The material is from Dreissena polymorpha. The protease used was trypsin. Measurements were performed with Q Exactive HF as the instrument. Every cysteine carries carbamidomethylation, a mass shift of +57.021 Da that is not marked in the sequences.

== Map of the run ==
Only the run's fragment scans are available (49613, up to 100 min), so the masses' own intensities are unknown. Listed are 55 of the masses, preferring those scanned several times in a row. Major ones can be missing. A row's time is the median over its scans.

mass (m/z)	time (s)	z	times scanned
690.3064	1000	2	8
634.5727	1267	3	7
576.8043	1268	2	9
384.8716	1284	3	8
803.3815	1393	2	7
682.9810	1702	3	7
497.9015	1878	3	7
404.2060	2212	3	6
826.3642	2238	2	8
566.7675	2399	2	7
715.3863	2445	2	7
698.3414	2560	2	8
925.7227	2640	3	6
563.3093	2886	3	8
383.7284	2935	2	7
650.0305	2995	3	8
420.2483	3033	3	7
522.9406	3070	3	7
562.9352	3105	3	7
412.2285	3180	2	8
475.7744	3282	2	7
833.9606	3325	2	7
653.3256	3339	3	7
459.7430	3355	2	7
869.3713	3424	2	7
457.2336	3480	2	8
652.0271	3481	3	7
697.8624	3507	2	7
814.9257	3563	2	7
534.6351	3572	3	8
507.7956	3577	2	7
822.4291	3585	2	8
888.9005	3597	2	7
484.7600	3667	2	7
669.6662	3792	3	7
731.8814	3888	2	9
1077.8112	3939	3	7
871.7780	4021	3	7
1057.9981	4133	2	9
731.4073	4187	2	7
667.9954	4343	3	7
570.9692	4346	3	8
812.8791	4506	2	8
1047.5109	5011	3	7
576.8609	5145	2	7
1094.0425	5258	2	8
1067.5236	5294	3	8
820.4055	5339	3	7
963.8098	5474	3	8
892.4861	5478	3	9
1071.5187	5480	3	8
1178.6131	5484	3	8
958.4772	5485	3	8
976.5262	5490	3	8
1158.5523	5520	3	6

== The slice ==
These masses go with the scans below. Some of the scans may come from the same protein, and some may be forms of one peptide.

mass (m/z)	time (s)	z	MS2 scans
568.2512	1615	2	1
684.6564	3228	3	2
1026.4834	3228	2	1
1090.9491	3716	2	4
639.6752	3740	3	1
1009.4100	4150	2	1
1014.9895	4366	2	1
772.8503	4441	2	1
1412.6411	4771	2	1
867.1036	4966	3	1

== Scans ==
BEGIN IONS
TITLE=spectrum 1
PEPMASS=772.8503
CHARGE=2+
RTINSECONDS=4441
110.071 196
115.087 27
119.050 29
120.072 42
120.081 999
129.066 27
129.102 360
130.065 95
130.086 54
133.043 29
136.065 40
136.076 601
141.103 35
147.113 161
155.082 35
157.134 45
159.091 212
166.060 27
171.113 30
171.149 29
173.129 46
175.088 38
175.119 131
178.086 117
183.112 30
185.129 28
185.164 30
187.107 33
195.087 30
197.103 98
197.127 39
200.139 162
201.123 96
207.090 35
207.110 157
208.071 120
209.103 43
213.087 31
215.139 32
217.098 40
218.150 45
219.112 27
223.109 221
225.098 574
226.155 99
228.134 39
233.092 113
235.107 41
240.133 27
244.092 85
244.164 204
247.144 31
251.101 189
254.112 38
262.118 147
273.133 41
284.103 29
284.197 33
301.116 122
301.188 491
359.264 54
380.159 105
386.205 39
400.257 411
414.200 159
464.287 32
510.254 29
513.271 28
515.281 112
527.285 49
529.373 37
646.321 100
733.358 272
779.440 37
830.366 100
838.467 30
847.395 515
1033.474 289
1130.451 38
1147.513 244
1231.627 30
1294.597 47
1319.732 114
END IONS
Peaks accounted for: 147.113 (y(1)); 244.164 (y(2)); 301.188 (y(3)); 400.257 (y(4)); 515.281 (y(5)); 646.321 (y(6)); 733.358 (y(7)); 847.395 (y(8)); 1033.474 (y(9)); 1147.513 (y(10)); 1294.597 (y(11)); 251.101 (b(2)); 129.102 (y(1)-H2O); 130.086 (y(1)-NH3); 226.155 (y(2)-H2O); 830.366 (y(8)-NH3); 233.092 (b(2)-H2O); 380.159 (b(3)-H2O); 223.109 (a(2)); 155.082 (internal-GP); 207.110 (internal-SF-CO); 217.098 (internal-SF-H2O); 235.107 (internal-SF); 262.118 (internal-FN); 120.081 (Imm-F); 136.076 (Imm-Y); 159.091 (Imm-W)
Possible peptides:
#1 YSFNWNSMDVGPK [probable]
Protein: alpha-L-fucosidase (DPMN_150075, A0A9D4J1P8)

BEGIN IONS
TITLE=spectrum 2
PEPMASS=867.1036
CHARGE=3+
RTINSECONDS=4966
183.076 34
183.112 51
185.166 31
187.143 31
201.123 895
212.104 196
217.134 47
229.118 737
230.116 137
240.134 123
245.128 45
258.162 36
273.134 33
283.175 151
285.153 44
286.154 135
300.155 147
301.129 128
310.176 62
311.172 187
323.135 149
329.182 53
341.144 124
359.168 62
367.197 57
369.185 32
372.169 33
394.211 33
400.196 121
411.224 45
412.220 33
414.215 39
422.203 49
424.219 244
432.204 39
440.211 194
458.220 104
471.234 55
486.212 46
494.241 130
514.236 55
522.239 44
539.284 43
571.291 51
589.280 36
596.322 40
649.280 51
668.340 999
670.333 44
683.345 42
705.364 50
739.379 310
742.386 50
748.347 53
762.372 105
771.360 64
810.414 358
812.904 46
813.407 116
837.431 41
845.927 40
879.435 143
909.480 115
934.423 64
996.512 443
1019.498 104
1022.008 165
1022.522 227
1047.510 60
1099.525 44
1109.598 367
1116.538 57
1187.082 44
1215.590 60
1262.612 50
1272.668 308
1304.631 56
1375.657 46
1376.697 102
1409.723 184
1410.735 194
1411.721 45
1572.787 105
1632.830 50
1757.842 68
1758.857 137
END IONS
Peaks accounted for: 310.176 (y(2)); 367.197 (y(3)); 424.219 (y(4)); 571.291 (y(5)); 668.340 (y(6)); 739.379 (y(7)); 810.414 (y(8)); 909.480 (y(9)); 996.512 (y(10)); 1109.598 (y(11)); 1272.668 (y(12)); 1409.723 (y(13)); 705.364 (y(13)²⁺); 1572.787 (y(14)); 879.435 (y(16)²⁺); 1022.008 (y(18)²⁺); 229.118 (b(2)); 300.155 (b(3)); 458.220 (b(5)); 813.407 (y(15)-H2O²⁺); 440.211 (b(5)-H2O); 539.284 (b(6)-H2O); 201.123 (a(2)); 217.134 (internal-PF-CO); 240.134 (internal-AAP); 245.128 (internal-PF); 258.162 (internal-VW-CO); 273.134 (internal-YH-CO); 285.153 (internal-VNA); 286.154 (internal-VW); 301.129 (internal-YH); 329.182 (internal-AGTV); 359.168 (internal-PFGG); 372.169 (internal-AYH); 400.196 (internal-WVN); 414.215 (internal-HYI); 471.234 (internal-WVNA); 486.212 (internal-NAYH); 1410.735 (y(13) isotope)
Possible peptides:
#1 VEAGTVWVNAYHYISVAAPFGGYK [secure]
Protein: Aldehyde dehydrogenase (DPMN_143499, A0A9D4GH85)

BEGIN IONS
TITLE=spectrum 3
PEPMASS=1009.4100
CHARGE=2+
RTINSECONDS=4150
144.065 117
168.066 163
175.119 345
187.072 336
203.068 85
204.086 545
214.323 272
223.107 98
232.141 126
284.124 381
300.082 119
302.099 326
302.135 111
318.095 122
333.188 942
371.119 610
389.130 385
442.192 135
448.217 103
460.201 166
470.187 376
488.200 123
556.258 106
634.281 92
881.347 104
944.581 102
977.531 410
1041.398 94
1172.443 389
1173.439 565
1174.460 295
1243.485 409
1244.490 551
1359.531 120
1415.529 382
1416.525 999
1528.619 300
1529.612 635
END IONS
Peaks accounted for: no assignments
Possible peptides: unknown

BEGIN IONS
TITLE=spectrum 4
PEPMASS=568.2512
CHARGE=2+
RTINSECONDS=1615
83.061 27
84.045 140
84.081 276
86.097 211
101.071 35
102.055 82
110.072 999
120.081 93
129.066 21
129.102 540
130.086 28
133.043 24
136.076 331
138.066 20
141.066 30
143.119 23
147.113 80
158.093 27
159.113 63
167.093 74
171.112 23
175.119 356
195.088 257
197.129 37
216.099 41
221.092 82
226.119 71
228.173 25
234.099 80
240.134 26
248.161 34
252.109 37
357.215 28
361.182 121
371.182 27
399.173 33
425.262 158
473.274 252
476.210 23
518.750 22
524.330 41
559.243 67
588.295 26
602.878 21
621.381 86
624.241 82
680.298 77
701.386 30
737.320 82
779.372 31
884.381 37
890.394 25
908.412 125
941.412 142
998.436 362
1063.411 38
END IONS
Peaks accounted for: 175.119 (y(1)); 624.241 (y(5)); 737.320 (y(6)); 884.381 (y(7)); 941.412 (y(8)); 998.436 (y(9)); 195.088 (b(2)); 252.109 (b(3)); 399.173 (b(4)); 158.093 (y(1)-NH3); 234.099 (b(3)-H2O); 167.093 (a(2)); 371.182 (a(4)); 559.243 (precursor-H2O²⁺); 86.097 (Imm-L/I); 110.072 (Imm-H); 120.081 (Imm-F); 133.043 (Imm-C(cam))
Possible peptides:
#1 HGGFLSCSDR [secure]
Protein: alpha-L-fucosidase (DPMN_150075, A0A9D4J1P8)

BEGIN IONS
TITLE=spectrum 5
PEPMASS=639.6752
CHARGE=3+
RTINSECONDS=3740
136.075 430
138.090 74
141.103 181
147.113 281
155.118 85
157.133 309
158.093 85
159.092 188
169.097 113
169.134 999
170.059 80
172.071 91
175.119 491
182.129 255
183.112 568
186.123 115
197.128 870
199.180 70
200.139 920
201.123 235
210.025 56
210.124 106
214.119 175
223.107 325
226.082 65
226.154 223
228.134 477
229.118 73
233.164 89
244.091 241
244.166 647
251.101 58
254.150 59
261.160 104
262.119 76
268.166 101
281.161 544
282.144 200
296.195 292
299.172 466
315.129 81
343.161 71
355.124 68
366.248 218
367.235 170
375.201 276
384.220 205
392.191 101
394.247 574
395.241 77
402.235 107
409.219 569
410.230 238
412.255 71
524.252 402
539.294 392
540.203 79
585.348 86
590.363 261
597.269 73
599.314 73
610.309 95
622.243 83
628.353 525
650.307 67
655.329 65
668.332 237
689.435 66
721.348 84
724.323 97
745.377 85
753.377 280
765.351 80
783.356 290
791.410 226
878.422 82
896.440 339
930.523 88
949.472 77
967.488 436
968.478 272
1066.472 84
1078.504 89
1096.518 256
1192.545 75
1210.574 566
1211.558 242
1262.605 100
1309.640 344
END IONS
Peaks accounted for: 147.113 (y(1)); 244.166 (y(2)); 402.235 (y(4)); 539.294 (y(5)); 668.332 (y(6)); 783.356 (y(7)); 392.191 (y(7)²⁺); 896.440 (y(8)); 967.488 (y(9)); 1096.518 (y(10)); 1210.574 (y(11)); 1309.640 (y(12)); 655.329 (y(12)²⁺); 753.377 (y(14)²⁺); 228.134 (b(2)); 299.172 (b(3)); 412.255 (b(4)); 226.154 (y(2)-H2O); 384.220 (y(4)-H2O); 765.351 (y(7)-H2O); 878.422 (y(8)-H2O); 949.472 (y(9)-H2O); 1078.504 (y(10)-H2O); 1192.545 (y(11)-H2O); 597.269 (y(11)-NH3²⁺); 210.124 (b(2)-H2O); 281.161 (b(3)-H2O); 282.144 (b(3)-NH3); 394.247 (b(4)-H2O); 590.363 (b(6)-H2O); 689.435 (b(7)-H2O); 200.139 (a(2)); 169.134 (internal-PV-CO); 186.123 (internal-VN-CO); 197.128 (internal-PV); 201.123 (internal-LD-CO); 214.119 (internal-VN); 226.082 (internal-NE-H2O); 229.118 (internal-LD); 244.091 (internal-NE); 296.195 (internal-PVV); 315.129 (internal-NEA); 343.161 (internal-VNE)
Possible peptides:
#1 QVAIPVVNEALDEHGTPK [secure]
Protein: NADPH-dependent FMN reductase-like domain-containing protein (DPMN_187333, A0A9D4DRC7)

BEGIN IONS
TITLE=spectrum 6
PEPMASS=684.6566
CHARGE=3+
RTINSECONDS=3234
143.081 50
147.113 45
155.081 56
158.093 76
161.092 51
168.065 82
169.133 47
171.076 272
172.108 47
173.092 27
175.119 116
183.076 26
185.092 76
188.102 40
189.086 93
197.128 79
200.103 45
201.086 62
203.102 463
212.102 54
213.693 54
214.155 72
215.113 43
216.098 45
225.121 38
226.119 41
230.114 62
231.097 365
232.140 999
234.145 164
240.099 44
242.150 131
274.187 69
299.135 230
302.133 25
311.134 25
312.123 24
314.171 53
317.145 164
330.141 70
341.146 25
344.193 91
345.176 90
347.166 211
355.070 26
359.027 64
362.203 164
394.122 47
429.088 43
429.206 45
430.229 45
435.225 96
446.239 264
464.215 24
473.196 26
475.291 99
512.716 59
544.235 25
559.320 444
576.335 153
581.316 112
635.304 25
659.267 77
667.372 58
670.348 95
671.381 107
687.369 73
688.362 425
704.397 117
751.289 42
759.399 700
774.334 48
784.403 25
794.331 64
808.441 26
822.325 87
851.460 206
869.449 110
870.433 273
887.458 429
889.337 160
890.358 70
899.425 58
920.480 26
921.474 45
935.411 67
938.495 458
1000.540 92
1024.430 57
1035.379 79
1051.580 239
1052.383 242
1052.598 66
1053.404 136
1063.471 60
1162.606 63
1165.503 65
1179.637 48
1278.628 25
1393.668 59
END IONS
Peaks accounted for: 175.119 (y(1)); 232.140 (y(2)); 347.166 (y(3)); 446.239 (y(4)); 559.320 (y(5)); 688.362 (y(6)); 759.399 (y(7)); 887.458 (y(8)); 1000.540 (y(9)); 1278.628 (y(11)); 1393.668 (y(12)); 231.097 (b(2)); 302.133 (b(3)); 774.334 (b(7)); 1165.503 (b(10)); 158.093 (y(1)-NH3); 215.113 (y(2)-NH3); 330.141 (y(3)-NH3); 429.206 (y(4)-NH3); 670.348 (y(6)-H2O); 869.449 (y(8)-H2O); 870.433 (y(8)-NH3); 435.225 (y(8)-H2O²⁺); 1035.379 (b(9)-NH3); 203.102 (a(2)); 172.108 (internal-QA-CO); 173.092 (internal-EA-CO); 183.076 (internal-EA-H2O); 200.103 (internal-QA); 201.086 (internal-EA); 214.155 (internal-IQ-CO); 242.150 (internal-IQ); 314.171 (internal-AEL); 394.122 (internal-DDY); 473.196 (internal-DNKD)
Possible peptides:
#1 TEADNKDDYIQAELVDGR [favoured]

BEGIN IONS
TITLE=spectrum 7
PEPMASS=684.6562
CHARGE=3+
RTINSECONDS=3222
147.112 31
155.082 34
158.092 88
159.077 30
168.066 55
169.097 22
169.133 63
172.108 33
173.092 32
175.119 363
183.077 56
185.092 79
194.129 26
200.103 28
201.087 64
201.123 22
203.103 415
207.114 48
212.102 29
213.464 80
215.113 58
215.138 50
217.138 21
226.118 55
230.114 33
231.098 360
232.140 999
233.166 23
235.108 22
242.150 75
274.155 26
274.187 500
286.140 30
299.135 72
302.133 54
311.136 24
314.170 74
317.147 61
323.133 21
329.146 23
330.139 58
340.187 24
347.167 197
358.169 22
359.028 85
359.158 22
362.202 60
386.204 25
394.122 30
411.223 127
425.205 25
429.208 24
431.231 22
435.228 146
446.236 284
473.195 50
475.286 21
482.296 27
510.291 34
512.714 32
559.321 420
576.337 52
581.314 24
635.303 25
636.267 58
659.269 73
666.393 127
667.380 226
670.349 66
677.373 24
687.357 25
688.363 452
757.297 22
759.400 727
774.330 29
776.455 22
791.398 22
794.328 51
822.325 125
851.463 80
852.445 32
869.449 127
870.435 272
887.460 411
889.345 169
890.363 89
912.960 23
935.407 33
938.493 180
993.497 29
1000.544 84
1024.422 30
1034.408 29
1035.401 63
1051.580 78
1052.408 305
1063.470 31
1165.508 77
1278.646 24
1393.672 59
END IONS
Peaks accounted for: 175.119 (y(1)); 232.140 (y(2)); 347.167 (y(3)); 446.236 (y(4)); 559.321 (y(5)); 688.363 (y(6)); 759.400 (y(7)); 887.460 (y(8)); 1000.544 (y(9)); 1278.646 (y(11)); 1393.672 (y(12)); 231.098 (b(2)); 302.133 (b(3)); 774.330 (b(7)); 889.345 (b(8)); 1052.408 (b(9)); 1165.508 (b(10)); 158.092 (y(1)-NH3); 215.113 (y(2)-NH3); 330.139 (y(3)-NH3); 429.208 (y(4)-NH3); 670.349 (y(6)-H2O); 869.449 (y(8)-H2O); 870.435 (y(8)-NH3); 435.228 (y(8)-H2O²⁺); 757.297 (b(7)-NH3); 1034.408 (b(9)-H2O); 1035.401 (b(9)-NH3); 203.103 (a(2)); 1024.422 (a(9)); 172.108 (internal-QA-CO); 173.092 (internal-EA-CO); 183.077 (internal-EA-H2O); 200.103 (internal-QA); 201.087 (internal-EA); 242.150 (internal-IQ); 311.136 (internal-QAE-H2O); 314.170 (internal-AEL); 329.146 (internal-QAE); 359.158 (internal-KDD); 394.122 (internal-DDY)
Possible peptides:
#1 TEADNKDDYIQAELVDGR [favoured]

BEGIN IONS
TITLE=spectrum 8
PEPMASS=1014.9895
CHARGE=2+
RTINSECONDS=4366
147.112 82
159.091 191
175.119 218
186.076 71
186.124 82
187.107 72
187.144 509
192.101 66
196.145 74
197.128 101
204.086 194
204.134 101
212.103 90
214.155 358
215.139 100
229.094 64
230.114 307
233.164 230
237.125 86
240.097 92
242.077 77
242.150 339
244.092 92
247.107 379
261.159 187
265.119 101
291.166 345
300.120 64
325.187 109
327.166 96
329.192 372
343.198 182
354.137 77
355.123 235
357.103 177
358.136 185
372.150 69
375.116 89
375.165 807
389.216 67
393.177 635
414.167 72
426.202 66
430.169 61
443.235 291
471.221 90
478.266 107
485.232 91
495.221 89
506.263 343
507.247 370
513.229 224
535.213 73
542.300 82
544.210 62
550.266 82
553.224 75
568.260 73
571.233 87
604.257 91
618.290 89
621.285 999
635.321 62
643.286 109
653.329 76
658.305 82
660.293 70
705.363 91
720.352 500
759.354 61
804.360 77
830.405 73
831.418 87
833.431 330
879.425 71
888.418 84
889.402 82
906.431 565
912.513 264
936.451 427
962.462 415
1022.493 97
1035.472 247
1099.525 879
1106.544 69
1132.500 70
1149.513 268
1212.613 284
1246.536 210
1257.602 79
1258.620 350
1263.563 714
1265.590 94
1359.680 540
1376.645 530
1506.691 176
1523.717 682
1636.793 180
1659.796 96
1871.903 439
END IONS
Peaks accounted for: 147.112 (y(1)); 204.134 (y(2)); 291.166 (y(3)); 507.247 (y(5)); 621.285 (y(6)); 720.352 (y(7)); 906.431 (y(8)); 1035.472 (y(9)); 1149.513 (y(10)); 1263.563 (y(11)); 1376.645 (y(12)); 1523.717 (y(13)); 1636.793 (y(14)); 265.119 (b(2)); 393.177 (b(3)); 506.263 (b(4)); 653.329 (b(5)); 186.124 (y(2)-H2O); 187.107 (y(2)-NH3); 604.257 (y(6)-NH3); 888.418 (y(8)-H2O); 889.402 (y(8)-NH3); 1132.500 (y(10)-NH3); 1246.536 (y(11)-NH3); 1506.691 (y(13)-NH3); 247.107 (b(2)-H2O); 375.165 (b(3)-H2O); 635.321 (b(5)-H2O); 237.125 (a(2)); 478.266 (a(4)); 212.103 (internal-TQ-H2O); 214.155 (internal-QI-CO); 229.094 (internal-NN); 230.114 (internal-TQ); 233.164 (internal-IF-CO); 242.150 (internal-QI); 244.092 (internal-NE); 261.159 (internal-IF); 325.187 (internal-TQI-H2O); 343.198 (internal-TQI); 358.136 (internal-NNE); 389.216 (internal-QIF); 430.169 (internal-NEW); 471.221 (internal-INNE); 159.091 (Imm-W)
Possible peptides:
#1 YTQIFINNEWVNSESGK [secure]
Protein: Aldehyde dehydrogenase (DPMN_143499, A0A9D4GH85)

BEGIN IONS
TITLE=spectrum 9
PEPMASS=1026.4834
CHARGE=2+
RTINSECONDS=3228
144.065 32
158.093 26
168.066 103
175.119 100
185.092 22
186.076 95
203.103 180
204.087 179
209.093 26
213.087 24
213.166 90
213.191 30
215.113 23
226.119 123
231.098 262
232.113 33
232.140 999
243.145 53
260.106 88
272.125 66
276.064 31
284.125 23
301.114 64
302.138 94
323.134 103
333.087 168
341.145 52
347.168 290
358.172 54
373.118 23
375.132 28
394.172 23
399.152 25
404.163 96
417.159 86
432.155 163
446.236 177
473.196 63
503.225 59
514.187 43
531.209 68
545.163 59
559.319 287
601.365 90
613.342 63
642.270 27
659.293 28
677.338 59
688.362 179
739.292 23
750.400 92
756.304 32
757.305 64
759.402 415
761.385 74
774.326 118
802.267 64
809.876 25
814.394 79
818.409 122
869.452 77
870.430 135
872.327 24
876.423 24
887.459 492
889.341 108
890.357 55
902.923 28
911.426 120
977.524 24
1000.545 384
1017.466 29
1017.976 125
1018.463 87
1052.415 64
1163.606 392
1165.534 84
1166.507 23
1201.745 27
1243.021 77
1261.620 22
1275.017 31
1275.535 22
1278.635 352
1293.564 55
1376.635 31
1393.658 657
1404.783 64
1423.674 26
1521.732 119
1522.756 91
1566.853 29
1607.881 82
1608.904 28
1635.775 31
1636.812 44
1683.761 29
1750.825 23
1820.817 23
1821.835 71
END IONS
Peaks accounted for: 175.119 (y(1)); 232.140 (y(2)); 347.168 (y(3)); 446.236 (y(4)); 559.319 (y(5)); 688.362 (y(6)); 759.402 (y(7)); 887.459 (y(8)); 1000.545 (y(9)); 1163.606 (y(10)); 1278.635 (y(11)); 1393.658 (y(12)); 1521.732 (y(13)); 761.385 (y(13)²⁺); 1635.775 (y(14)); 818.409 (y(14)²⁺); 1750.825 (y(15)); 1821.835 (y(16)); 911.426 (y(16)²⁺); 231.098 (b(2)); 302.138 (b(3)); 417.159 (b(4)); 531.209 (b(5)); 659.293 (b(6)); 774.326 (b(7)); 889.341 (b(8)); 1052.415 (b(9)); 1293.564 (b(11)); 1820.817 (b(16)); 158.093 (y(1)-NH3); 215.113 (y(2)-NH3); 869.452 (y(8)-H2O); 870.430 (y(8)-NH3); 1261.620 (y(11)-NH3); 1376.635 (y(12)-NH3); 809.876 (y(14)-NH3²⁺); 902.923 (y(16)-NH3²⁺); 213.087 (b(2)-H2O); 284.125 (b(3)-H2O); 399.152 (b(4)-H2O); 642.270 (b(6)-NH3); 756.304 (b(7)-H2O); 757.305 (b(7)-NH3); 872.327 (b(8)-NH3); 1275.535 (b(11)-H2O); 203.103 (a(2)); 1017.466 (precursor-H2O²⁺); 1017.976 (precursor-NH3²⁺); 243.145 (internal-NK); 272.125 (internal-VDG); 301.114 (internal-ADN); 358.172 (internal-DNK); 473.196 (internal-DNKD)
Possible peptides:
#1 TEADNKDDYIQAELVDGR [favoured]

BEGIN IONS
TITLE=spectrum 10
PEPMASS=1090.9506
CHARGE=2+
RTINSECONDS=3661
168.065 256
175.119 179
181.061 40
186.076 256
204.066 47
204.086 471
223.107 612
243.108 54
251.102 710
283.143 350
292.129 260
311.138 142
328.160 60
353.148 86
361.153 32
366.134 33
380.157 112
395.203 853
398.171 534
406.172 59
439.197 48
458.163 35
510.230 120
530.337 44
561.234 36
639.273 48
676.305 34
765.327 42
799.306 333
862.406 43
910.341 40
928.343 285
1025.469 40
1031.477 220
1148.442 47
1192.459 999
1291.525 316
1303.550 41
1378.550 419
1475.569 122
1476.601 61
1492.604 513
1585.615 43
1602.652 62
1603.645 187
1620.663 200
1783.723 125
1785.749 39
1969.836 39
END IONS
Peaks accounted for: no assignments
Possible peptides: unknown

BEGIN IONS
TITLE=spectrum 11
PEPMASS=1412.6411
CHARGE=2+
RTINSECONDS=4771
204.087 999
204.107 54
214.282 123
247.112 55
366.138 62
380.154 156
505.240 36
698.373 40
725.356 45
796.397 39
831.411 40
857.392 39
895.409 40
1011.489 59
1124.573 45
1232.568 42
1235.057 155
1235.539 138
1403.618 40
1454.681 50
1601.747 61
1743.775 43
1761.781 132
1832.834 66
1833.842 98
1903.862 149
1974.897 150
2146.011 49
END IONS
Peaks accounted for: 725.356 (y(6)); 796.397 (y(7)); 1011.489 (y(9)); 1124.573 (y(10)); 1454.681 (y(13)); 1601.747 (y(14)); 1761.781 (y(15)); 1832.834 (y(16)); 1903.862 (y(17)); 1974.897 (y(18)); 1743.775 (y(15)-H2O); 1403.618 (precursor-NH3²⁺); 1833.842 (y(16) isotope)
Possible peptides:
#1 ANDTNYGLAAACFTNDLNTANTFTSR via the M+1 peak [probable]
Protein: Aldehyde dehydrogenase (DPMN_143499, A0A9D4GH85)

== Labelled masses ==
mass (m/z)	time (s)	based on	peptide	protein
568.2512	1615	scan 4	HGGFLSCSDR	alpha-L-fucosidase (A0A9D4J1P8)
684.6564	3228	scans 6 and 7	TEADNKDDYIQAELVDGR (uncertain)	-
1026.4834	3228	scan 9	TEADNKDDYIQAELVDGR (uncertain)	-
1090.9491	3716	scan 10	not assigned	-
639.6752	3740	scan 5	QVAIPVVNEALDEHGTPK	NADPH-dependent FMN reductase-like domain-containing protein (A0A9D4DRC7)
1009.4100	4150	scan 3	not assigned	-
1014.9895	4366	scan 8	YTQIFINNEWVNSESGK	Aldehyde dehydrogenase (A0A9D4GH85)
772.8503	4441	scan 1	YSFNWNSMDVGPK	alpha-L-fucosidase (A0A9D4J1P8)
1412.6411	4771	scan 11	ANDTNYGLAAACFTNDLNTANTFTSR via the M+1 peak	Aldehyde dehydrogenase (A0A9D4GH85)
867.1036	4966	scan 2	VEAGTVWVNAYHYISVAAPFGGYK	Aldehyde dehydrogenase (A0A9D4GH85)

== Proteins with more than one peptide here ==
- Scans 1 and 4: 2 peptides of alpha-L-fucosidase (DPMN_150075, A0A9D4J1P8). These scans cover residues 133-145 and 258-267 of its 458 residues.
- Scans 2, 8 and 11: 3 peptides of Aldehyde dehydrogenase (DPMN_143499, A0A9D4GH85). These scans cover residues 15-31 and 416-465 of its 495 residues.